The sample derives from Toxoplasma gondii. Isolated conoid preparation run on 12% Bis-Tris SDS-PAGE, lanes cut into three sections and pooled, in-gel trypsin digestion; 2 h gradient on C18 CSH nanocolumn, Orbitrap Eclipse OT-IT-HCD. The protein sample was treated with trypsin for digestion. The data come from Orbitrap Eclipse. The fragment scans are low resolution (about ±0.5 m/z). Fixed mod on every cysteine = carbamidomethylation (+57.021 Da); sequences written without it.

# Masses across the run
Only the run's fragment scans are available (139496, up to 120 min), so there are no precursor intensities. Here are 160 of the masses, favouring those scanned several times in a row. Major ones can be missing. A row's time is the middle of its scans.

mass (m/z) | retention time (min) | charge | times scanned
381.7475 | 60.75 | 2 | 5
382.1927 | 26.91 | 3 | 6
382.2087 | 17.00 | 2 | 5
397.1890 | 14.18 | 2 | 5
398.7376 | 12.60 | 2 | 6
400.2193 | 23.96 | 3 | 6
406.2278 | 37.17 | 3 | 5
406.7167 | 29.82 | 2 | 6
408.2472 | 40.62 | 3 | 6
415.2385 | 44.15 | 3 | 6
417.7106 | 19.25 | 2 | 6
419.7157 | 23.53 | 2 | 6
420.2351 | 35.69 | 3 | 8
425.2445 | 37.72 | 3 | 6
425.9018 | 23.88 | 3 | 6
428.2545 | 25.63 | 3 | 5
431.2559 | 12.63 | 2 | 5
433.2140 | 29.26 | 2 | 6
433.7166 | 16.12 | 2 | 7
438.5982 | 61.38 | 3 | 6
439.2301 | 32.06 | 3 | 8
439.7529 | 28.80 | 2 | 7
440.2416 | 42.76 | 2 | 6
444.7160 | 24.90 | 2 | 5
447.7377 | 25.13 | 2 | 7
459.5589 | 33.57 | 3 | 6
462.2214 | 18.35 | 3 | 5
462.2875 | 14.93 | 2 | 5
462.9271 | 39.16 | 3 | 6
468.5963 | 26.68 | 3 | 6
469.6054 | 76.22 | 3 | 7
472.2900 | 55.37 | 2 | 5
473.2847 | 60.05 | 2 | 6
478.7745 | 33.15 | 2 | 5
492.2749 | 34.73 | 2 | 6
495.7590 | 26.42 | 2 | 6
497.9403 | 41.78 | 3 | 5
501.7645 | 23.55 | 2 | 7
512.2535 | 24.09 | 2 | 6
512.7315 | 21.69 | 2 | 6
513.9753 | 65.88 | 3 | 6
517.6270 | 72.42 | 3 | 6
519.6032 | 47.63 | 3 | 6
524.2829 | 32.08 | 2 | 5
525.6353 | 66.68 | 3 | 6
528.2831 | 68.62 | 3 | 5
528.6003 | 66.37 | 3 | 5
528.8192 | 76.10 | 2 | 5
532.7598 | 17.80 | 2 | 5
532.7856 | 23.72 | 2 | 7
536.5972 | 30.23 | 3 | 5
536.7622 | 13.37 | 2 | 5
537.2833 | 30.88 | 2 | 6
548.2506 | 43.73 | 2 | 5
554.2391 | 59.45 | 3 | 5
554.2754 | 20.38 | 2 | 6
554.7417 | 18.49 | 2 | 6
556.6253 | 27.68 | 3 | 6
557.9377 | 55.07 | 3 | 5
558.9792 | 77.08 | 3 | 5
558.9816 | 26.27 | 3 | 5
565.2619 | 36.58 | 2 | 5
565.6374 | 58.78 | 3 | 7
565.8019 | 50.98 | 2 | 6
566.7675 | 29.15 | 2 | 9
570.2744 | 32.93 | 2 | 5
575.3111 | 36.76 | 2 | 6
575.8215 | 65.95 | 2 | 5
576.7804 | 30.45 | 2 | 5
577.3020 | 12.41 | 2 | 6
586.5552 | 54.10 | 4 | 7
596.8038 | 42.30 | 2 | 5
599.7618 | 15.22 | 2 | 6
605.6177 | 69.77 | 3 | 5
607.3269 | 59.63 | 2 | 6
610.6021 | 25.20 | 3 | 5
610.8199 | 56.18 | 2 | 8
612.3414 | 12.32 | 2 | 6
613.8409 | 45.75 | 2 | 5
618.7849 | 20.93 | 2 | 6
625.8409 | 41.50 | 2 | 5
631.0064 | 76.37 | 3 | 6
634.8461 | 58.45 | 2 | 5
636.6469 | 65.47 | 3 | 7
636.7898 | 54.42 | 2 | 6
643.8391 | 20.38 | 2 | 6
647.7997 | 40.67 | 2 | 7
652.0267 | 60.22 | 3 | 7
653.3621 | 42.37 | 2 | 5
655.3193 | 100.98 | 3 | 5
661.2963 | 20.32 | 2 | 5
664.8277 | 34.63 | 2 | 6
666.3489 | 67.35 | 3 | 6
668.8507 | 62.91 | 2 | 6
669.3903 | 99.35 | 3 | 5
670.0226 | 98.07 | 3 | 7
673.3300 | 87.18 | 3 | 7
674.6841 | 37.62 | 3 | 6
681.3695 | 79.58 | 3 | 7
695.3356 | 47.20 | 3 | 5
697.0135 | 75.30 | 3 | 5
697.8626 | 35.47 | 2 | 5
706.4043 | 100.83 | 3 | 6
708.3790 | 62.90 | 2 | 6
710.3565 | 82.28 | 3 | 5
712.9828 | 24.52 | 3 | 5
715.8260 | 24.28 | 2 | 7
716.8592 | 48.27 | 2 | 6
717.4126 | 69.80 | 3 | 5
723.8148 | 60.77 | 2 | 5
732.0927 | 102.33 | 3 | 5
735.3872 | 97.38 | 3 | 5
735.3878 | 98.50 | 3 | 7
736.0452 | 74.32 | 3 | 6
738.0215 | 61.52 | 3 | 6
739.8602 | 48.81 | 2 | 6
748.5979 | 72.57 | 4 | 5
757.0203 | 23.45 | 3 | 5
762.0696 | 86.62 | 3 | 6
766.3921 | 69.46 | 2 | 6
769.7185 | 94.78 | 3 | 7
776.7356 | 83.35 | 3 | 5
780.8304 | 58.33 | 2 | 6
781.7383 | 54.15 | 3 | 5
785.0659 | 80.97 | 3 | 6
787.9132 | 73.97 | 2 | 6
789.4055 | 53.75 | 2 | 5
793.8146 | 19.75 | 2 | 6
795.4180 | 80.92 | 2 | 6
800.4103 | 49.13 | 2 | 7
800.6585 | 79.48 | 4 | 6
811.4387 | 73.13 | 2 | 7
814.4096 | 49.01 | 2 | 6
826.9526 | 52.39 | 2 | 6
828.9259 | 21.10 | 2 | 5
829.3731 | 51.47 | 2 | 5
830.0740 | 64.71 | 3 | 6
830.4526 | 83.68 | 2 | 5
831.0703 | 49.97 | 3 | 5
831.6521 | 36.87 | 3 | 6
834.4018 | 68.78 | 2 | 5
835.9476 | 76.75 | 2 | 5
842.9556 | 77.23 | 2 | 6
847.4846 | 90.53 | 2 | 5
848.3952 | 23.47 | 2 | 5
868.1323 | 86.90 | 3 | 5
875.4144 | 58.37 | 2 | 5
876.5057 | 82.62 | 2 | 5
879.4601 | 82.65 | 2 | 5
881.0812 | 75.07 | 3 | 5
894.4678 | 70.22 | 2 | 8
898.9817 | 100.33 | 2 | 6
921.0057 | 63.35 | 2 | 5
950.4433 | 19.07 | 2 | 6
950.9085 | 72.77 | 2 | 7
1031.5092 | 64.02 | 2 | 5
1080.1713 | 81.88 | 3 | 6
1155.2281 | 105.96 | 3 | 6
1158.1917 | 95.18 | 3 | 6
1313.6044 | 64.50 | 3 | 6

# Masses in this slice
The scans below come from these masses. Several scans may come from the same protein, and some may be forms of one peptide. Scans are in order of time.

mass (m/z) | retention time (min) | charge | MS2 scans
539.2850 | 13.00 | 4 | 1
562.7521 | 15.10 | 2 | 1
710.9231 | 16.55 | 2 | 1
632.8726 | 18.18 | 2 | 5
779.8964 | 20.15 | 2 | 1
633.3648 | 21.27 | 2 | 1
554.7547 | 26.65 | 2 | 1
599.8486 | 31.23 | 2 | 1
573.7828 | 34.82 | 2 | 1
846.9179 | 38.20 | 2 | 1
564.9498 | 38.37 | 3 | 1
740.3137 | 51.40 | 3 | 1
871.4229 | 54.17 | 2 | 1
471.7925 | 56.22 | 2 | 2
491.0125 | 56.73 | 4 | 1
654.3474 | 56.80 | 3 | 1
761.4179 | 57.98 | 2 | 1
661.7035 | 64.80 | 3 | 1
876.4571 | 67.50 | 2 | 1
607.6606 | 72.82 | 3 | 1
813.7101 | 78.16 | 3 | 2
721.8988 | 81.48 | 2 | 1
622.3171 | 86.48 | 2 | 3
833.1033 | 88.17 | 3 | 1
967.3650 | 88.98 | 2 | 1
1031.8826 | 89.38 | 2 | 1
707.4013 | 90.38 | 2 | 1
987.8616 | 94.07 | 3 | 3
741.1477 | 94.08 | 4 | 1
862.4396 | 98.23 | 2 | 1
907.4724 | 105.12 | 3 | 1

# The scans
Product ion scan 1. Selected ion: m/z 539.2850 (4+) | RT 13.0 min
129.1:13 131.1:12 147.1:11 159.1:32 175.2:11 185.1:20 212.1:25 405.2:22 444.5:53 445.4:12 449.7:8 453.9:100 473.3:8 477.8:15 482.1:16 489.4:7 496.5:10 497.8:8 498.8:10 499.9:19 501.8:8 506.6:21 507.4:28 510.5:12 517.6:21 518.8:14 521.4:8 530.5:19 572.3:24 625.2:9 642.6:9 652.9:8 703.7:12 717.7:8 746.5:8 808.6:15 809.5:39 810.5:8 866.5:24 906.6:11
Peak assignments: none made
Likeliest peptide: not identified

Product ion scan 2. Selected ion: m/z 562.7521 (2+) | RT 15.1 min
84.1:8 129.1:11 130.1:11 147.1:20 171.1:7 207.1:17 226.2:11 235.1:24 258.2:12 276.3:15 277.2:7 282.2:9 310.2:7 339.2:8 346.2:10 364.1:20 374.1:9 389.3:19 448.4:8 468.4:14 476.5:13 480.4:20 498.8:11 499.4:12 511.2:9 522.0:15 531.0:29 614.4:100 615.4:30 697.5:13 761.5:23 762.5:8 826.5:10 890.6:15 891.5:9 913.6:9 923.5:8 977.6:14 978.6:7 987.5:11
Peak assignments:
m/z 147.1: y(1)+ +K
m/z 276.3: y(2)+ +E
m/z 389.3: y(3)+ +L
m/z 614.4: y(5)+ +PQ
m/z 761.5: y(6)+ +M(ox)
m/z 890.6: y(7)+ +E
m/z 977.6: y(8)+ +S
m/z 235.1: b(2)+ +M(ox)S
m/z 364.1: b(3)+ +E
m/z 511.2: b(4)+ +M(ox)
m/z 129.1: y(1)-H2O+
m/z 258.2: y(2)-H2O+
m/z 499.4: y(4)-H2O+
m/z 346.2: b(3)-H2O+
m/z 207.1: a(2)+
m/z 615.4: y(5)+ M+1
m/z 762.5: y(6)+ M+1
m/z 891.5: y(7)+ M+1
Likeliest peptide: M(ox)SEM(ox)PQLEK
Conf.: 0.99
Source protein: 60S acidic ribosomal protein P0 (RPP0, A0A125YFP1)

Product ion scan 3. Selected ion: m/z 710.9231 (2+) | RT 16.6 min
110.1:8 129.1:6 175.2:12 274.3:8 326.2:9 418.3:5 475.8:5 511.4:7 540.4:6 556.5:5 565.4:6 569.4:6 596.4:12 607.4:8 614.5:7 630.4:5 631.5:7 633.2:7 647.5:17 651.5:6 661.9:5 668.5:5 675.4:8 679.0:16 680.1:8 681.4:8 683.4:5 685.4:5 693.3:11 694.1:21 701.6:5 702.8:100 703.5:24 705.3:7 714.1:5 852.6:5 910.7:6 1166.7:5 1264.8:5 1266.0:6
Peak assignments:
m/z 175.2: y(1)+ +R
m/z 511.4: y(5)+
m/z 852.6: y(8)+ +NKV
m/z 1264.8: y(12)+
m/z 633.2: y(12)++
m/z 569.4: b(5)+
m/z 683.4: b(6)+ +N
m/z 910.7: b(8)+ +KV
m/z 326.2: y(3)-NH3+
m/z 129.1: a(1)+
Likeliest peptide: RIVAENKVPAPAR
Conf.: 0.90
Source protein: 60S acidic ribosomal protein P0 (RPP0, A0A125YFP1)

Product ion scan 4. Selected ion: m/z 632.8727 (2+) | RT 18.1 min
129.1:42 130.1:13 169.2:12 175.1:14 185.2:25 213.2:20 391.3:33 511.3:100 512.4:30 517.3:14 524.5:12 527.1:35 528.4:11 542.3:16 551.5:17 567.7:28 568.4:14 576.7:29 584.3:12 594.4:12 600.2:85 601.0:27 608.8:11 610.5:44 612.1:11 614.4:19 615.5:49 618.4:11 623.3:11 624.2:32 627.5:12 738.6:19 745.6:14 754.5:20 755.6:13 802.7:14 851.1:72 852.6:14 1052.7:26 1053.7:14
Compared with scan 3, the neutral mass is about 156.10 Da lighter. The peaks in common include scan 3's y(1)+, y(5)+ and y(8)+. Shifted by that mass: scan 3's b(8)+ to 754.5 (b(7)+ here).
Peak assignments:
m/z 175.1: y(1)+ +R
m/z 511.3: y(5)+
m/z 610.5: y(6)+ +V
m/z 738.6: y(7)+ +K
m/z 852.6: y(8)+ +N
m/z 1052.7: y(10)+ +AE
m/z 527.1: y(10)++
m/z 213.2: b(2)+ +IV
m/z 754.5: b(7)+
m/z 185.2: a(2)+
m/z 624.2: precursor-H2O++
m/z 512.4: y(5)+ M+1
m/z 1053.7: y(10)+ M+1
Likeliest peptide: IVAENKVPAPAR
Conf.: 0.99
Source protein: 60S acidic ribosomal protein P0 (RPP0, A0A125YFP1)

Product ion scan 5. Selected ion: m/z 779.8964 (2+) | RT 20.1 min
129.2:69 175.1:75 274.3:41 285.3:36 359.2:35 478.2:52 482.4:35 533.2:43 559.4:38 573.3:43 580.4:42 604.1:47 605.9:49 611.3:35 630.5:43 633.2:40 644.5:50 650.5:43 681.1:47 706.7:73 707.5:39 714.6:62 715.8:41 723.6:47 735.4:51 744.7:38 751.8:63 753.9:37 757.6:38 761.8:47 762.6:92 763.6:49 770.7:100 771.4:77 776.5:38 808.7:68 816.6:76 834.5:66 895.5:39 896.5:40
Peak assignments:
m/z 533.2: y(4)+
m/z 895.5: y(7)+ +NFT
m/z 573.3: y(9)++ +HL
m/z 723.6: y(12)++ +GNE
m/z 285.3: b(3)+ +LGN
m/z 129.2: y(1)-H2O+
m/z 770.7: precursor-H2O++
Likeliest peptide: LGNEHLNFTEKEK
Conf.: 0.98
Source protein: Ser/Thr phosphatase family protein (TGME49_297650, S8GJY7)

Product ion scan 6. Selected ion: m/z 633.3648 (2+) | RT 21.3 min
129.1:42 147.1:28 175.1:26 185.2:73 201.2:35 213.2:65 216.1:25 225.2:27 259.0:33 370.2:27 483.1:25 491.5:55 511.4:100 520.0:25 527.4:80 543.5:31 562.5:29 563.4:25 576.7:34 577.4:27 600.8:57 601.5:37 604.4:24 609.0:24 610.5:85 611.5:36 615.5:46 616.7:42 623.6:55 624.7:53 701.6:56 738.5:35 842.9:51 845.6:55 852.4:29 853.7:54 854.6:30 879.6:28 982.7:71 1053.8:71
Relative to scan 4, this peptide measures about 0.98 Da heavier. Recurring here: that scan's b(2)+, y(1)+, y(5)+, y(6)+, y(7)+ and y(10)++.
Peak assignments:
m/z 175.1: y(1)+ +R
m/z 511.4: y(5)+
m/z 610.5: y(6)+ +V
m/z 738.5: y(7)+ +K
m/z 370.2: y(7)++
m/z 853.7: y(8)+ +N(deam)
m/z 982.7: y(9)+ +E
m/z 1053.8: y(10)+ +A
m/z 527.4: y(10)++
m/z 213.2: b(2)+ +IV
m/z 852.4: b(8)+
m/z 483.1: y(9)-H2O++
m/z 185.2: a(2)+
m/z 611.5: y(6)+ M+1
m/z 854.6: y(8)+ M+1
Likeliest peptide: IVAEN(deam)KVPAPAR
Conf.: 0.98
Source protein: 60S acidic ribosomal protein P0 (RPP0, A0A125YFP1)

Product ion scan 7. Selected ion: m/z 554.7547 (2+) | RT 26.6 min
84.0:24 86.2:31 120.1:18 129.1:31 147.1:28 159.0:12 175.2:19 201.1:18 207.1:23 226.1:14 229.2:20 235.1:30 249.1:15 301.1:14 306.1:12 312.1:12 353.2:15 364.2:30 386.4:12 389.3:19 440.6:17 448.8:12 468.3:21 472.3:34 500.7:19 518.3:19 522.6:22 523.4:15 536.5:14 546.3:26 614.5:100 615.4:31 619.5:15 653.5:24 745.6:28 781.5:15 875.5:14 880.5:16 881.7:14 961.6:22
Compared with scan 2, this peptide measures about 15.99 Da lighter. Recurring here: that scan's b(2)+, b(3)+, y(1)+, y(3)+ and y(5)+. Shifted by that mass: that scan's y(6)+ to 745.6, y(8)+ to 961.6.
Peak assignments:
m/z 147.1: y(1)+ +K
m/z 389.3: y(3)+ +LE
m/z 614.5: y(5)+ +PQ
m/z 745.6: y(6)+ +M
m/z 961.6: y(8)+ +SE
m/z 235.1: b(2)+ +M(ox)S
m/z 364.2: b(3)+ +E
m/z 129.1: y(1)-H2O+
m/z 472.3: y(8)-H2O++
m/z 120.1: a(1)+
m/z 207.1: a(2)+
m/z 86.2: imm L/I
m/z 615.4: y(5)+ M+1
Likeliest peptide: M(ox)SEMPQLEK
Conf.: 0.99
Source protein: 60S acidic ribosomal protein P0 (RPP0, A0A125YFP1)

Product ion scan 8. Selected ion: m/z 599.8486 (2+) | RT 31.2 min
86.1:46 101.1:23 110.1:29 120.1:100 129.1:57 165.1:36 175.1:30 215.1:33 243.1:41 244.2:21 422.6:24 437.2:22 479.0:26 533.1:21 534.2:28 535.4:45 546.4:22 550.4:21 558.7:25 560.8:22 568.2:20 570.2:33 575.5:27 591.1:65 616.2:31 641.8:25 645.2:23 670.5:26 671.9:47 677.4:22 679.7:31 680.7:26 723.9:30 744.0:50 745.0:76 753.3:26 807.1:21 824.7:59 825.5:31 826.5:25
Peak assignments:
m/z 175.1: y(1)+ +R
m/z 422.6: y(8)++
m/z 479.0: y(9)++ +L
m/z 535.4: y(10)++ +L
m/z 243.1: b(2)+ +EL
m/z 753.3: b(8)-H2O+
m/z 215.1: a(2)+
m/z 591.1: precursor-H2O++
m/z 86.1: imm L/I
Likeliest peptide: ELLSSGLARPR
Conf.: 0.60
Source protein: DNA topoisomerase (TGME49_264450, A0A125YU26), if the peptide is right

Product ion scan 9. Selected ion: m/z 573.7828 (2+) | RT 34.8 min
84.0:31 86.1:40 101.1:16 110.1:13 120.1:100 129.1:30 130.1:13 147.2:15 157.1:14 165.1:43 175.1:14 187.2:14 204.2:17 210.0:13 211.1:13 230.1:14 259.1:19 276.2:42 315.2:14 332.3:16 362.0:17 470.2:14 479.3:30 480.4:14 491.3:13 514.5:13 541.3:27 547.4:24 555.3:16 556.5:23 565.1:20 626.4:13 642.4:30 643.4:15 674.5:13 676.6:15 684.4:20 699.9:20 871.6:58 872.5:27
Peak assignments:
m/z 147.2: y(1)+ +K
m/z 204.2: y(2)+ +G
m/z 332.3: y(3)+ +Q
m/z 479.3: y(4)+ +F
m/z 642.4: y(5)+ +Y
m/z 871.6: y(7)+ +TQ
m/z 276.2: b(2)+ +FQ
m/z 129.1: y(1)-H2O+
m/z 187.2: y(2)-NH3+
m/z 315.2: y(3)-NH3+
m/z 259.1: b(2)-NH3+
m/z 643.4: y(5)+ M+1
m/z 872.5: y(7)+ M+1
Likeliest peptide: FQTQYFQGK
Conf.: 0.99
Source protein: DNA topoisomerase (TGME49_264450, A0A125YU26)

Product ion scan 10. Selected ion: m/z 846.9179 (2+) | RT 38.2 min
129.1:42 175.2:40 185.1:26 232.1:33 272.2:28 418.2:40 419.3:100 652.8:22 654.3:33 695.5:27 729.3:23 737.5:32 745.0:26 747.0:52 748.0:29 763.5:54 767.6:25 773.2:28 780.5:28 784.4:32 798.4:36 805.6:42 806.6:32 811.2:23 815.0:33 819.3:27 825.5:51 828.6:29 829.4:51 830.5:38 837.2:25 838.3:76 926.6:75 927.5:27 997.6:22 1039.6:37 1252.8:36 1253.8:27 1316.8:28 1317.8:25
Peak assignments:
m/z 175.2: y(1)+ +R
m/z 272.2: y(2)+ +P
m/z 419.3: y(3)+ +F
m/z 763.5: y(6)+ +QTD
m/z 926.6: y(7)+ +Y
m/z 1039.6: y(8)+ +I
m/z 652.8: y(11)++ +AGH
m/z 747.0: y(13)++ +ST
m/z 654.3: b(7)+
m/z 767.6: b(8)+ +I
m/z 838.3: precursor-H2O++
m/z 927.5: y(7)+ M+1
Likeliest peptide: VTSTAGHIYQTDFPR
Conf.: 0.99
Source protein: DNA topoisomerase (TGME49_264450, A0A125YU26)

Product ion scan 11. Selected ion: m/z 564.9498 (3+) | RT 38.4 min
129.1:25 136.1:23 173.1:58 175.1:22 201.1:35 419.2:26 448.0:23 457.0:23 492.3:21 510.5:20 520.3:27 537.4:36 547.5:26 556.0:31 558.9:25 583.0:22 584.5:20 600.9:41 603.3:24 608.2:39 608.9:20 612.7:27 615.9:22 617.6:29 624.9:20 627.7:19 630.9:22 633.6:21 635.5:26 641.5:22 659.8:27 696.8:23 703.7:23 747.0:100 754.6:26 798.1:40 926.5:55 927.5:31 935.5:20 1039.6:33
The same neutral mass as scan 10, at another charge and at about the same time. Shared peaks include scan 10's y(1)+, y(3)+, y(7)+, y(8)+ and y(13)++.
Peak assignments:
m/z 175.1: y(1)+ +R
m/z 419.2: y(3)+ +FP
m/z 926.5: y(7)+
m/z 1039.6: y(8)+ +I
m/z 520.3: y(8)++
m/z 617.6: y(10)++ +GH
m/z 703.7: y(12)++ +TA
m/z 747.0: y(13)++ +S
m/z 201.1: b(2)+ +VT
m/z 457.0: b(9)-H2O++
m/z 173.1: a(2)+
m/z 136.1: imm Y
m/z 927.5: y(7)+ M+1
Likeliest peptide: VTSTAGHIYQTDFPR
Conf.: 0.98
Source protein: DNA topoisomerase (TGME49_264450, A0A125YU26)

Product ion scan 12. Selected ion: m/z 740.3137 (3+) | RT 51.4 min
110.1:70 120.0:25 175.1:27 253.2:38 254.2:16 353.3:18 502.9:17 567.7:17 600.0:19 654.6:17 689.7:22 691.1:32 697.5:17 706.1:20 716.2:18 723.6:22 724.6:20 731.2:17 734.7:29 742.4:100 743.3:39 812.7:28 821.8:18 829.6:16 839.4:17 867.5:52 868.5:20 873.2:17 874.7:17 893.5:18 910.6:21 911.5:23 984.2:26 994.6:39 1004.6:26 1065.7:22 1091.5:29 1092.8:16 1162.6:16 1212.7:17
Peak assignments:
m/z 175.1: y(1)+ +R
m/z 697.5: y(5)+
m/z 867.5: y(7)+ +GL
m/z 1004.6: y(8)+ +H
m/z 502.9: y(8)++
m/z 1091.5: y(9)+ +S
m/z 1162.6: y(10)+ +A
m/z 691.1: y(12)++ +AF
m/z 984.2: y(18)++
m/z 253.2: b(2)+ +HD
m/z 839.4: b(8)+
m/z 910.6: b(9)+ +A
m/z 734.7: precursor-H2O+++
m/z 110.1: imm H
m/z 120.0: imm F
m/z 868.5: y(7)+ M+1
Likeliest peptide: HDEGATLDAFASHGLCCSDR
Conf.: 0.99
Source protein: Ser/Thr phosphatase family protein (TGME49_297650, S8GJY7)

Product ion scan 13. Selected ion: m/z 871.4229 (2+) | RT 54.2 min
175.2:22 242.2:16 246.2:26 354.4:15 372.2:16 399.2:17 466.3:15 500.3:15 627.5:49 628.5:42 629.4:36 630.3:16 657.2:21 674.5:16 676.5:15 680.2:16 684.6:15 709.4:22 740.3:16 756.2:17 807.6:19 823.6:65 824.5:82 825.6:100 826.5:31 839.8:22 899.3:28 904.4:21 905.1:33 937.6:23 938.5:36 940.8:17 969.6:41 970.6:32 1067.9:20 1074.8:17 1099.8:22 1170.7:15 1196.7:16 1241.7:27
Peak assignments:
m/z 246.2: y(2)+ +VK
m/z 466.3: y(4)+ +GY
m/z 709.4: y(6)+ +WG
m/z 969.6: y(8)+ +PY
m/z 1170.7: y(10)+ +SN
m/z 1241.7: y(11)+ +A
m/z 372.2: b(5)+
m/z 500.3: b(6)+ +Q
m/z 676.5: y(12)-H2O++
m/z 354.4: b(5)-H2O+
m/z 970.6: y(8)+ M+1
Likeliest peptide: GTAAAQASNPYWGGYVK selected as M+1
Conf.: 0.99
Source protein: DNA topoisomerase (TGME49_264450, A0A125YU26)

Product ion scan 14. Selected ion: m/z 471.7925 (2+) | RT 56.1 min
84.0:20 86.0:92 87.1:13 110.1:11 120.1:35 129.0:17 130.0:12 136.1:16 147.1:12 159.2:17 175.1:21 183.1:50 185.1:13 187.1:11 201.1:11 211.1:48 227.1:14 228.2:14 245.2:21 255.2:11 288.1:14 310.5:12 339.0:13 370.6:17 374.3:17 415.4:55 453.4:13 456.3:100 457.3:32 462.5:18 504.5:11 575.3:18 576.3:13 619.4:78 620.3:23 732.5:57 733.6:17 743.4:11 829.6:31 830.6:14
Peak assignments:
m/z 175.1: y(1)+ +R
m/z 288.1: y(2)+ +I
m/z 456.3: y(4)+ +PA
m/z 619.4: y(5)+ +Y
m/z 310.5: y(5)++
m/z 732.5: y(6)+ +L
m/z 829.6: y(7)+ +P
m/z 415.4: y(7)++
m/z 211.1: b(2)+ +IP
m/z 183.1: a(2)+
m/z 136.1: imm Y
m/z 457.3: y(4)+ M+1
m/z 620.3: y(5)+ M+1
m/z 733.6: y(6)+ M+1
m/z 830.6: y(7)+ M+1
Likeliest peptide: IPLYPAIR
Conf.: 0.99
Source protein: Ser/Thr phosphatase family protein (TGME49_297650, S8GJY7)

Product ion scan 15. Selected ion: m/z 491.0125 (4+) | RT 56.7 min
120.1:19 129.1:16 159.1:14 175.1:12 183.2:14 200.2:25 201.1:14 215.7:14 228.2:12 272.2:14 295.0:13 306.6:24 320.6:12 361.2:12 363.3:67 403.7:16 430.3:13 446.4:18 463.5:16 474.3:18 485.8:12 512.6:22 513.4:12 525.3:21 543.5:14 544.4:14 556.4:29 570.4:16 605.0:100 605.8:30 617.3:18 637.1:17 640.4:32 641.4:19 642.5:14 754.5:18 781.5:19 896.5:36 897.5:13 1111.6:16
Peak assignments:
m/z 175.1: y(1)+ +R
m/z 361.2: y(3)+ +SV
m/z 781.5: y(6)+ +CLF
m/z 896.5: y(7)+ +D
m/z 1111.6: y(9)+ +SK
m/z 556.4: y(9)++
m/z 605.0: y(10)++ +P
m/z 403.7: y(10)+++
m/z 272.2: b(3)+ +LSA
m/z 543.5: b(5)+ +RD
m/z 640.4: b(6)+ +P
m/z 320.6: b(6)++
m/z 183.2: b(2)-H2O+
m/z 525.3: b(5)-H2O+
m/z 120.1: imm F
m/z 897.5: y(7)+ M+1
Likeliest peptide: LSARDPIPSKDCLFSVR
Conf.: 0.99
Source protein: Ser/Thr phosphatase family protein (TGME49_297650, S8GJY7)

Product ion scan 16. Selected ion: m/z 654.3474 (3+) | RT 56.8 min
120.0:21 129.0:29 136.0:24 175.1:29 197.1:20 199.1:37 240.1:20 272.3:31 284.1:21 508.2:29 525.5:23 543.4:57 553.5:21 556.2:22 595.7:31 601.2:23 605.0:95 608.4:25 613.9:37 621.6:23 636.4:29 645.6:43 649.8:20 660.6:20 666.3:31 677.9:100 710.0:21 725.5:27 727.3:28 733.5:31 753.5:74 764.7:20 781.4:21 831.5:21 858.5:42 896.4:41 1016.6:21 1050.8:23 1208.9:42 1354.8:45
Same neutral mass as scan 15, in a different charge state and at about the same time. The peaks in common include that scan's b(5)+, y(1)+, y(6)+, y(7)+, y(9)++ and y(10)++.
Peak assignments:
m/z 175.1: y(1)+ +R
m/z 508.2: y(4)+ +FSV
m/z 621.6: y(5)+ +L
m/z 781.4: y(6)+ +C
m/z 896.4: y(7)+ +D
m/z 556.2: y(9)++ +SK
m/z 1208.9: y(10)+ +P
m/z 605.0: y(10)++
m/z 710.0: y(12)++ +PI
m/z 543.4: b(5)+
m/z 753.5: b(7)+ +PI
m/z 727.3: b(13)++
m/z 725.5: a(7)+
m/z 272.3: b(3)+ or b(5)++
m/z 120.0: imm F
Likeliest peptide: LSARDPIPSKDCLFSVR
Conf.: 0.99
Source protein: Ser/Thr phosphatase family protein (TGME49_297650, S8GJY7)

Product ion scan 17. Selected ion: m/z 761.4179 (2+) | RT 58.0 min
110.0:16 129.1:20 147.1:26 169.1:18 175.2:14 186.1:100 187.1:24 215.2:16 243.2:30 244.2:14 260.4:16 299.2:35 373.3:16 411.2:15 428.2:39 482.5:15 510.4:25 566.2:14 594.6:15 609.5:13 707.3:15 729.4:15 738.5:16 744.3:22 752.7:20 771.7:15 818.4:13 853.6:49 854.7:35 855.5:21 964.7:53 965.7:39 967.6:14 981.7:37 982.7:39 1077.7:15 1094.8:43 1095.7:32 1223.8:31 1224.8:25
Peak assignments:
m/z 147.1: y(1)+ +K
m/z 260.4: y(2)+ +I
m/z 373.3: y(3)+ +L
m/z 510.4: y(4)+ +H
m/z 609.5: y(5)+ +V
m/z 738.5: y(6)+ +E
m/z 853.6: y(7)+ +N(deam)
m/z 981.7: y(8)+ +Q
m/z 1094.8: y(9)+ +I
m/z 1223.8: y(10)+ +E
m/z 186.1: b(2)+ +GQ
m/z 299.2: b(3)+ +I
m/z 428.2: b(4)+ +E
m/z 129.1: y(1)-H2O+
m/z 243.2: y(2)-NH3+
m/z 482.5: y(8)-H2O++
m/z 1077.7: y(9)-NH3+
m/z 169.1: b(2)-NH3+
m/z 411.2: b(4)-NH3+
m/z 752.7: precursor-H2O++
m/z 110.0: imm H
m/z 1095.7: y(9)+ M+1
m/z 1224.8: y(10)+ M+1
Likeliest peptide: GQIEIQN(deam)EVHLIK
Conf.: 0.98
Source protein: 60S acidic ribosomal protein P0 (RPP0, A0A125YFP1)

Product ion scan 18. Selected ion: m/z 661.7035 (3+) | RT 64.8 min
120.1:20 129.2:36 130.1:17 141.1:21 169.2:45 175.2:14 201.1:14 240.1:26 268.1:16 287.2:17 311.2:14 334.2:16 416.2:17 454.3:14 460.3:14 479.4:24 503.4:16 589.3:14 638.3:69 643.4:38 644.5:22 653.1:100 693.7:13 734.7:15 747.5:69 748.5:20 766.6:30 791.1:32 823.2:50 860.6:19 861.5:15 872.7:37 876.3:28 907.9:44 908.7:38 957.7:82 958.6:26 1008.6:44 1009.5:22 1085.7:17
Peak assignments:
m/z 175.2: y(1)+ +R
m/z 460.3: y(4)+ +TIA
m/z 589.3: y(5)+ +E
m/z 860.6: y(8)+ +SIA
m/z 957.7: y(9)+ +P
m/z 479.4: y(9)++
m/z 1085.7: y(10)+ +K
m/z 643.4: y(12)++ +AE
m/z 766.6: y(14)++ +M(ox)V
m/z 823.2: y(15)++ +L
m/z 872.7: y(16)++ +V
m/z 907.9: y(17)++ +A
m/z 638.3: y(18)+++ +P
m/z 169.2: b(2)+ +AP
m/z 240.1: b(3)+ +A
m/z 141.1: a(2)+
m/z 311.2: a(4)+
m/z 958.6: y(9)+ M+1
Likeliest peptide: APAVLM(ox)VAEKPSIAETIAR
Conf.: 0.98
Source protein: DNA topoisomerase (TGME49_264450, A0A125YU26)

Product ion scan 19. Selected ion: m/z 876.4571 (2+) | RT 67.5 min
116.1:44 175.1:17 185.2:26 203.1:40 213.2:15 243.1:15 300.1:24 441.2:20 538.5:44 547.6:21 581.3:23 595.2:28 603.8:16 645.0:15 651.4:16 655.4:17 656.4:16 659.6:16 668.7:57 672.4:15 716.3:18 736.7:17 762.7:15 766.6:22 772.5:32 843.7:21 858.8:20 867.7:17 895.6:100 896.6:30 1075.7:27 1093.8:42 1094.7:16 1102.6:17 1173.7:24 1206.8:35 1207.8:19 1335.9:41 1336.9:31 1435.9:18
Peak assignments:
m/z 116.1: y(1)+ +P
m/z 203.1: y(2)+ +S
m/z 766.6: b(7)+
m/z 895.6: b(8)+ +E
m/z 1093.8: b(10)+ +PT
m/z 547.6: b(10)++
m/z 1206.8: b(11)+ +I
m/z 1335.9: b(12)+ +E
m/z 668.7: b(12)++
m/z 185.2: y(2)-H2O+
m/z 1075.7: b(10)-H2O+
m/z 659.6: y(6)+ or b(12)-H2O++
m/z 867.7: precursor-H2O++
m/z 896.6: b(8)+ M+1
m/z 1094.7: b(10)+ M+1
m/z 1207.8: b(11)+ M+1
m/z 1336.9: b(12)+ M+1
Likeliest peptide: KPLLENAEPTIEVDSP
Conf.: 0.99
Source protein: Transmembrane protein (TGME49_246450, A0A125YYV9)

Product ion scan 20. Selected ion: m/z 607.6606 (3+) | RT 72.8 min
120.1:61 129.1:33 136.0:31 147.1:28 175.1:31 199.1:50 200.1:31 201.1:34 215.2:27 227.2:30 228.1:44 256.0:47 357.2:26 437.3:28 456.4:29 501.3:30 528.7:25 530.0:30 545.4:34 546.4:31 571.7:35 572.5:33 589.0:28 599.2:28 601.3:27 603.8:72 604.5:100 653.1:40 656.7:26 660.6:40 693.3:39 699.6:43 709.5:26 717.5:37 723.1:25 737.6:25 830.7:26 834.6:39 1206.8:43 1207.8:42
Peak assignments: none made
Likeliest peptide: not identified

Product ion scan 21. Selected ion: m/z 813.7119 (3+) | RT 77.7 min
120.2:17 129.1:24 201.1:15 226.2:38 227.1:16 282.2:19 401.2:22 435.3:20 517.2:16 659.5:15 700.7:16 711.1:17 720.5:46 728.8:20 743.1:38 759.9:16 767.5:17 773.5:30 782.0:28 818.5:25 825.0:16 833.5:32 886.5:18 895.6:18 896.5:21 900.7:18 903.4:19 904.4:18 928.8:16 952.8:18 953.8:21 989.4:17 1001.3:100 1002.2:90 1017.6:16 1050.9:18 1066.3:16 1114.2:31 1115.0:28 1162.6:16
Peak assignments:
m/z 720.5: y(6)+
m/z 833.5: y(7)+ +L
m/z 1017.6: y(9)+ +AL
m/z 201.1: b(2)+ +IS
m/z 401.2: b(4)+ +VT
m/z 129.1: y(1)-H2O+
m/z 282.2: b(3)-H2O+
m/z 659.5: b(12)-H2O++
m/z 989.4: a(9)+
Likeliest peptide: ISVTPDECDTCGSALLNVVM(ox)NK
Conf.: 0.60
Source protein: DNA topoisomerase (TGME49_264450, A0A125YU26), if the peptide is right

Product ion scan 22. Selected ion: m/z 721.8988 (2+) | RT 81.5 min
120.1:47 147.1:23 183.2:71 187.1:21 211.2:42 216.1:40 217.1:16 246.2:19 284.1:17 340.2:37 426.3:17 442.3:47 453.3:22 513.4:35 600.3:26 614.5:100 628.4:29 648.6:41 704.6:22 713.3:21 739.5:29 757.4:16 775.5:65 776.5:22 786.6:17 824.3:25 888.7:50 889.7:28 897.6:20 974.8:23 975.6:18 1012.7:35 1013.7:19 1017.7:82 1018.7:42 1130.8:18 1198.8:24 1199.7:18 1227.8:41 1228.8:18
Peak assignments:
m/z 147.1: y(1)+ +K
m/z 246.2: y(2)+ +V
m/z 442.3: y(4)+ +PV
m/z 513.4: y(5)+ +A
m/z 628.4: y(6)+ +D
m/z 775.5: y(7)+ +F
m/z 888.7: y(8)+ +L
m/z 1017.7: y(9)+ +E
m/z 1130.8: y(10)+ +I
m/z 1227.8: y(11)+ +P
m/z 614.5: y(11)++
m/z 216.1: b(2)+ +TN
m/z 426.3: b(4)+ +PI
m/z 757.4: y(7)-H2O+
m/z 120.1: imm F
m/z 776.5: y(7)+ M+1
m/z 889.7: y(8)+ M+1
m/z 1018.7: y(9)+ M+1
m/z 1228.8: y(11)+ M+1
Likeliest peptide: TNPIELFDAPVVK
Conf.: 0.99
Source protein: DNA topoisomerase (TGME49_264450, A0A125YU26)

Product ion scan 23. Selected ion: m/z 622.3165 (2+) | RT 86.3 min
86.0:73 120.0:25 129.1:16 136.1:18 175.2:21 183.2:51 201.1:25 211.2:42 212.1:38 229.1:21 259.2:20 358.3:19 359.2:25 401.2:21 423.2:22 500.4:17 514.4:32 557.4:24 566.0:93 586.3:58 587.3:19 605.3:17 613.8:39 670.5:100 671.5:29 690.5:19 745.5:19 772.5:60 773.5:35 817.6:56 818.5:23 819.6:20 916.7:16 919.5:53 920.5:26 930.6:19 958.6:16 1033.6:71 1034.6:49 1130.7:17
Peak assignments:
m/z 175.2: y(1)+ +R
m/z 423.2: y(3)+ +FT
m/z 586.3: y(4)+ +Y
m/z 772.5: y(5)+ +W
m/z 919.5: y(6)+ +F
m/z 1033.6: y(7)+ +N
m/z 1130.7: y(8)+ +P
m/z 566.0: y(8)++
m/z 211.2: b(2)+ +LP
m/z 259.2: y(2)-NH3+
m/z 183.2: a(2)+
m/z 613.8: precursor-H2O++
m/z 120.0: imm F
m/z 136.1: imm Y
m/z 587.3: y(4)+ M+1
m/z 773.5: y(5)+ M+1
m/z 920.5: y(6)+ M+1
m/z 1034.6: y(7)+ M+1
Likeliest peptide: LPNFWYFTR
Conf.: 0.99
Source protein: Ser/Thr phosphatase family protein (TGME49_297650, S8GJY7)

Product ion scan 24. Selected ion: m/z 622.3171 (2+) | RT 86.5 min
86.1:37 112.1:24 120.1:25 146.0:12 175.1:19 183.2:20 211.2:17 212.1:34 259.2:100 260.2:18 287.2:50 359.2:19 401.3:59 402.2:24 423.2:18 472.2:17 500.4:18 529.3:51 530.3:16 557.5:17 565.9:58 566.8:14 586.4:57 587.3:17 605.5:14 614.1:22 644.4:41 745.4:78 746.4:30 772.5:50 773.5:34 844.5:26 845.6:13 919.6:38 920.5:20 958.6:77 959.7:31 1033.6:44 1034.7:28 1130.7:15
Same precursor as scan 23 and at about the same time. Shared peaks include that scan's y(1)+, y(3)+, y(4)+, y(5)+, y(6)+, y(7)+, y(8)+ and y(8)++.
Peak assignments:
m/z 175.1: y(1)+ +R
m/z 423.2: y(3)+ +FT
m/z 586.4: y(4)+ +Y
m/z 772.5: y(5)+ +W
m/z 919.6: y(6)+ +F
m/z 1033.6: y(7)+ +N
m/z 1130.7: y(8)+ +P
m/z 565.9: y(8)++
m/z 211.2: b(2)+ +LP
m/z 472.2: b(4)+ +NF
m/z 183.2: a(2)+
m/z 120.1: imm F
m/z 587.3: y(4)+ M+1
m/z 920.5: y(6)+ M+1
m/z 1034.7: y(7)+ M+1
Likeliest peptide: LPNFWYFTR
Conf.: 0.99
Source protein: Ser/Thr phosphatase family protein (TGME49_297650, S8GJY7)

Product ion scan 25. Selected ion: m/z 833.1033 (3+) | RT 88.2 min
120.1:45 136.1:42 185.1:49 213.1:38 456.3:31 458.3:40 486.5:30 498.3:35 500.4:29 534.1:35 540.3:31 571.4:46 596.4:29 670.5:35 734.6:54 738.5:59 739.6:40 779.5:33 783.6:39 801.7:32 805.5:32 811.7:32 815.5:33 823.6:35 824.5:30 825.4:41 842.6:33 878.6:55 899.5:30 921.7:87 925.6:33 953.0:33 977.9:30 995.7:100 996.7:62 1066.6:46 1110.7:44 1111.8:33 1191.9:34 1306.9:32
Peak assignments:
m/z 458.3: y(4)+
m/z 571.4: y(5)+ +L
m/z 670.5: y(6)+ +V
m/z 783.6: y(7)+ +L
m/z 995.7: y(9)+ +PD
m/z 498.3: y(9)++
m/z 1110.7: y(10)+ +D
m/z 977.9: y(17)++
m/z 779.5: b(7)+
m/z 500.4: b(9)++ +GY
m/z 136.1: imm Y
m/z 996.7: y(9)+ M+1
m/z 1111.8: y(10)+ M+1
Likeliest peptide: LGVCLVHGYM(ox)QIDPDLVLPSVR
Conf.: 0.90
Source protein: DNA topoisomerase (TGME49_264450, A0A125YU26)

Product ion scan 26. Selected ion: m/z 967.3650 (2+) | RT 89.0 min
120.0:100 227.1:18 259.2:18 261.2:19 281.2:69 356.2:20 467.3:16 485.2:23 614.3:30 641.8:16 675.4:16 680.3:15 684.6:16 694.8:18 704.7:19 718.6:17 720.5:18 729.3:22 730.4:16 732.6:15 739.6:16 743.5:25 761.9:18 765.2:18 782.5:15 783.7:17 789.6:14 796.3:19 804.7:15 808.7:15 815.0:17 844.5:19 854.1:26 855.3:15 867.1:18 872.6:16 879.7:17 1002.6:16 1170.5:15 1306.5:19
Peak assignments:
m/z 281.2: y(2)+ +FD
m/z 259.2: b(2)+ +EE
m/z 356.2: b(3)+ +P
m/z 485.2: b(4)+ +E
m/z 614.3: b(5)+ +E
m/z 1306.5: b(11)+
m/z 467.3: b(4)-H2O+
m/z 120.0: imm F
Likeliest peptide: EEPEEEEDDM(ox)GFSLFD
Conf.: 0.90
Source protein: 60S acidic ribosomal protein P0 (RPP0, A0A125YFP1)

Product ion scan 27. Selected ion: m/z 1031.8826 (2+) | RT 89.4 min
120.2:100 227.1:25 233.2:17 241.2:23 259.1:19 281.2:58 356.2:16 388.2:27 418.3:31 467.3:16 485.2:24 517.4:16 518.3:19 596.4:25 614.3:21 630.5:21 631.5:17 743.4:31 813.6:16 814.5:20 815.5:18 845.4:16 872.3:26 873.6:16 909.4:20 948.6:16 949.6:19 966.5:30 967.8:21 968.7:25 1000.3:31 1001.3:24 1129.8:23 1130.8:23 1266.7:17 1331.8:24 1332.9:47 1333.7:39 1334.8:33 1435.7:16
Relative to scan 26, this peptide measures about 129.04 Da heavier. The peaks in common include that scan's b(2)+ and y(2)+. Moved by the same mass: scan 26's b(3)+ to 485.2 (b(4)+ here), b(4)+ to 614.3 (b(5)+ here), b(5)+ to 743.4 (b(6)+ here).
Peak assignments:
m/z 281.2: y(2)+ +FD
m/z 259.1: b(2)+ +EE
m/z 388.2: b(3)+ +E
m/z 485.2: b(4)+ +P
m/z 614.3: b(5)+ +E
m/z 743.4: b(6)+ +E
m/z 872.3: b(7)+ +E
m/z 241.2: b(2)-H2O+
m/z 467.3: b(4)-H2O+
m/z 596.4: b(5)-H2O+
m/z 120.2: imm F
Likeliest peptide: EEEPEEEEDDM(ox)GFSLFD
Conf.: 0.99
Source protein: 60S acidic ribosomal protein P0 (RPP0, A0A125YFP1)

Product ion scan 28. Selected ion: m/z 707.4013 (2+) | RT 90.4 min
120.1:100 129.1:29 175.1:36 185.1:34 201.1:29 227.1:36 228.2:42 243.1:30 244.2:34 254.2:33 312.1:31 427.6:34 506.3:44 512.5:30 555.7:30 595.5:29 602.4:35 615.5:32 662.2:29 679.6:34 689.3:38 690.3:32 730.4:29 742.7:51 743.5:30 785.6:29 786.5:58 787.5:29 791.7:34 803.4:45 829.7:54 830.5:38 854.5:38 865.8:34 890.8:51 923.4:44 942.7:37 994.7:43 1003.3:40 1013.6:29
Peak assignments:
m/z 615.5: y(6)+
m/z 730.4: y(7)+ +D
m/z 829.7: y(8)+ +V
m/z 942.7: y(9)+ +L
m/z 1013.6: y(10)+ +A
m/z 129.1: y(1)-H2O+
m/z 254.2: b(3)-H2O+
m/z 244.2: a(3)+
Likeliest peptide: ASIEALVDVIAQGK
Conf.: 0.90
Source protein: DNA topoisomerase (TGME49_264450, A0A125YU26)

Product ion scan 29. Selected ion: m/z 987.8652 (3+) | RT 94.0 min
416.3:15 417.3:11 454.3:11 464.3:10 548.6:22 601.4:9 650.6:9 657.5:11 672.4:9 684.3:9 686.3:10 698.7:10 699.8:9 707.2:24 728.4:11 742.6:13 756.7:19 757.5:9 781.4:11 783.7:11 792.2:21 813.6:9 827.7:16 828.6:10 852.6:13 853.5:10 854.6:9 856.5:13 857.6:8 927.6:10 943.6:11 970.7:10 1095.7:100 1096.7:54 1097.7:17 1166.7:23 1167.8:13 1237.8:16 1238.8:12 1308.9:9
Peak assignments:
m/z 657.5: y(7)+
m/z 728.4: y(8)+ +A
m/z 856.5: y(10)+ +GA
m/z 927.6: y(11)+ +A
m/z 1095.7: y(13)+ +PA
m/z 548.6: y(13)++
m/z 1166.7: y(14)+ +A
m/z 1237.8: y(15)+ +A
m/z 1308.9: y(16)+ +A
m/z 707.2: b(13)++
m/z 756.7: b(14)++ +V
m/z 792.2: b(15)++ +A
m/z 827.7: b(16)++ +A
m/z 857.6: y(10)+ M+1
m/z 1096.7: y(13)+ M+1
m/z 1167.8: y(14)+ M+1
m/z 1238.8: y(15)+ M+1
Likeliest peptide: IKDILENPEAFAAVAAAAAPAAGAAAAAEAPK
Conf.: 0.90
Source protein: 60S acidic ribosomal protein P0 (RPP0, A0A125YFP1)

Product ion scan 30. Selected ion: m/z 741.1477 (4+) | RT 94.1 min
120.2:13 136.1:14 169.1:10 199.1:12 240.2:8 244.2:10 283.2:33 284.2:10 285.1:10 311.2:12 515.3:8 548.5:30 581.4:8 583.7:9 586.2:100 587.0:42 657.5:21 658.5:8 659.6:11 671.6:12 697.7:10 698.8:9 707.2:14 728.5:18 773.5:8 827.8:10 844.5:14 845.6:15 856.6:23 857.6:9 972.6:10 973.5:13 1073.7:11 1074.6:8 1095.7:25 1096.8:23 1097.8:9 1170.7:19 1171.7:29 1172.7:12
The same neutral mass as scan 29, at another charge and at about the same time. Recurring here: that scan's b(13)++, b(16)++, y(7)+, y(8)+, y(10)+, y(13)+ and y(13)++.
Peak assignments:
m/z 244.2: y(2)+ +PK
m/z 515.3: y(5)+ +AEA
m/z 586.2: y(6)+ +A
m/z 657.5: y(7)+ +A
m/z 728.5: y(8)+ +A
m/z 856.6: y(10)+ +GA
m/z 1095.7: y(13)+ +PAA
m/z 548.5: y(13)++
m/z 671.6: b(12)++
m/z 707.2: b(13)++ +A
m/z 827.8: b(16)++ +VAA
m/z 120.2: imm F
m/z 587.0: y(6)+ M+1
m/z 658.5: y(7)+ M+1
m/z 857.6: y(10)+ M+1
Likeliest peptide: IKDILENPEAFAAVAAAAAPAAGAAAAAEAPK
Conf.: 0.90
Source protein: 60S acidic ribosomal protein P0 (RPP0, A0A125YFP1)

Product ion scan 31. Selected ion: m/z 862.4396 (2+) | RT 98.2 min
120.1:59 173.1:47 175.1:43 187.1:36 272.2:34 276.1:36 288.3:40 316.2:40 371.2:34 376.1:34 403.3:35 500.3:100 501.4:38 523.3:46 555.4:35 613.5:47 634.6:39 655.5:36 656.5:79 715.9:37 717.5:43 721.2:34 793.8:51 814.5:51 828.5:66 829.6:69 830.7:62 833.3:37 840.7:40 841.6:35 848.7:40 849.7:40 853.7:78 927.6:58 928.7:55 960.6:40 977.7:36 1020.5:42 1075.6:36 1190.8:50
Peak assignments:
m/z 376.1: y(3)+ +TQK
m/z 523.3: y(4)+ +F
m/z 848.7: y(7)+ +LVL
m/z 977.7: y(8)+ +E
m/z 371.2: b(3)+ +CPL
m/z 853.7: precursor-H2O++
m/z 120.1: imm F
Likeliest peptide: CPLDNFELVLFTQK
Conf.: 0.90
Source protein: DNA topoisomerase (TGME49_264450, A0A125YU26)

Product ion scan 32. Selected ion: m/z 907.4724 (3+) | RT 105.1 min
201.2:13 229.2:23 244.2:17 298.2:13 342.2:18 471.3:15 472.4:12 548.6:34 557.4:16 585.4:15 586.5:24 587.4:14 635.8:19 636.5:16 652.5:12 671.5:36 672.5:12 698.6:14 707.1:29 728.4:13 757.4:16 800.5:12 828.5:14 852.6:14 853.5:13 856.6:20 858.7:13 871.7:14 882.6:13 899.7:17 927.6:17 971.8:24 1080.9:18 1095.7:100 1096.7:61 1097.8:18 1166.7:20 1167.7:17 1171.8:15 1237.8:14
Relative to scan 30, this peptide measures about 241.17 Da lighter. The peaks in common include scan 30's y(2)+, y(6)+, y(8)+, y(10)+, y(13)+ and y(13)++.
Peak assignments:
m/z 244.2: y(2)+ +PK
m/z 586.5: y(6)+
m/z 728.4: y(8)+ +AA
m/z 856.6: y(10)+ +GA
m/z 927.6: y(11)+ +A
m/z 1095.7: y(13)+ +PA
m/z 548.6: y(13)++
m/z 1166.7: y(14)+ +A
m/z 1237.8: y(15)+ +A
m/z 229.2: b(2)+ +DI
m/z 342.2: b(3)+ +L
m/z 471.3: b(4)+ +E
m/z 585.4: b(5)+ +N
m/z 882.6: b(8)+ +PEA
m/z 671.5: b(13)++
m/z 298.2: y(3)-NH3+
m/z 201.2: a(2)+
m/z 557.4: a(5)+
m/z 1096.7: y(13)+ M+1
m/z 1167.7: y(14)+ M+1
Likeliest peptide: DILENPEAFAAVAAAAAPAAGAAAAAEAPK
Conf.: 0.90
Source protein: 60S acidic ribosomal protein P0 (RPP0, A0A125YFP1)

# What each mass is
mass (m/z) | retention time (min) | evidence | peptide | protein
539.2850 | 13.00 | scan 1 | unassigned | -
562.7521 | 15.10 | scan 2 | M(ox)SEM(ox)PQLEK | RPP0
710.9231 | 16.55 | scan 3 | RIVAENKVPAPAR | RPP0
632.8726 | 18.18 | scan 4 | IVAENKVPAPAR | RPP0
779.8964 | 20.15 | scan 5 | LGNEHLNFTEKEK | Ser/Thr phosphatase family protein (S8GJY7)
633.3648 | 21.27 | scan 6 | IVAEN(deam)KVPAPAR | RPP0
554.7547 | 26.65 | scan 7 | M(ox)SEMPQLEK | RPP0
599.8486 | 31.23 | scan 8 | ELLSSGLARPR (uncertain) | DNA topoisomerase (A0A125YU26), if the peptide is right
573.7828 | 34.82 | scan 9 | FQTQYFQGK | DNA topoisomerase (A0A125YU26)
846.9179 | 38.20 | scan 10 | VTSTAGHIYQTDFPR | DNA topoisomerase (A0A125YU26)
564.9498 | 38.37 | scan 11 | VTSTAGHIYQTDFPR | DNA topoisomerase (A0A125YU26)
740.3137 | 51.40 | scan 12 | HDEGATLDAFASHGLCCSDR | Ser/Thr phosphatase family protein (S8GJY7)
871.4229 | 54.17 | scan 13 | GTAAAQASNPYWGGYVK selected as M+1 | DNA topoisomerase (A0A125YU26)
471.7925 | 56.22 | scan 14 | IPLYPAIR | Ser/Thr phosphatase family protein (S8GJY7)
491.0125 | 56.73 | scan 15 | LSARDPIPSKDCLFSVR | Ser/Thr phosphatase family protein (S8GJY7)
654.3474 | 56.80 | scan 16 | LSARDPIPSKDCLFSVR | Ser/Thr phosphatase family protein (S8GJY7)
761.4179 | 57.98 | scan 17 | GQIEIQN(deam)EVHLIK | RPP0
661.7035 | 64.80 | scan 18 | APAVLM(ox)VAEKPSIAETIAR | DNA topoisomerase (A0A125YU26)
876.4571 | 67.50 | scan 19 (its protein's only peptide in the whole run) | KPLLENAEPTIEVDSP | Transmembrane protein (A0A125YYV9) (rests on one peptide)
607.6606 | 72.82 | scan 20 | unassigned | -
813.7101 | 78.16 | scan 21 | ISVTPDECDTCGSALLNVVM(ox)NK (uncertain) | DNA topoisomerase (A0A125YU26), if the peptide is right
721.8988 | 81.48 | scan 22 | TNPIELFDAPVVK | DNA topoisomerase (A0A125YU26)
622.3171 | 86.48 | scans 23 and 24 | LPNFWYFTR | Ser/Thr phosphatase family protein (S8GJY7)
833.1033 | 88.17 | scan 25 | LGVCLVHGYM(ox)QIDPDLVLPSVR | DNA topoisomerase (A0A125YU26)
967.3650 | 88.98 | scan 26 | EEPEEEEDDM(ox)GFSLFD | RPP0
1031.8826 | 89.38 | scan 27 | EEEPEEEEDDM(ox)GFSLFD | RPP0
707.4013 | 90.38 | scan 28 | ASIEALVDVIAQGK | DNA topoisomerase (A0A125YU26)
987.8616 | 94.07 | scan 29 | IKDILENPEAFAAVAAAAAPAAGAAAAAEAPK | RPP0
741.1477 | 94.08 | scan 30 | IKDILENPEAFAAVAAAAAPAAGAAAAAEAPK | RPP0
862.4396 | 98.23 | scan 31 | CPLDNFELVLFTQK | DNA topoisomerase (A0A125YU26)
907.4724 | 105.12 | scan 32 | DILENPEAFAAVAAAAAPAAGAAAAAEAPK | RPP0

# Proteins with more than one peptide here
- Scans 2, 3, 4, 6, 7, 17, 26, 27, 29, 30 and 32: 8 peptides of 60S acidic ribosomal protein P0 (RPP0, A0A125YFP1). These scans cover residues 70-78, 101-113, 151-163 and 266-314 of its 314 residues.
- Scans 5, 12, 14, 15, 16, 23 and 24: 5 peptides of Ser/Thr phosphatase family protein (TGME49_297650, S8GJY7). These scans cover residues 116-135, 244-256, 304-312, 467-483 and 533-540 of its 651 residues.
- Scans 9, 10, 11, 13, 18, 22, 25, 28 and 31: 8 peptides of DNA topoisomerase (TGME49_264450, A0A125YU26). These scans cover residues 2-20, 55-69, 77-89, 194-202, 351-367, 539-574 and 665-678 of its 852 residues. Scans 8 and 21 may belong here too.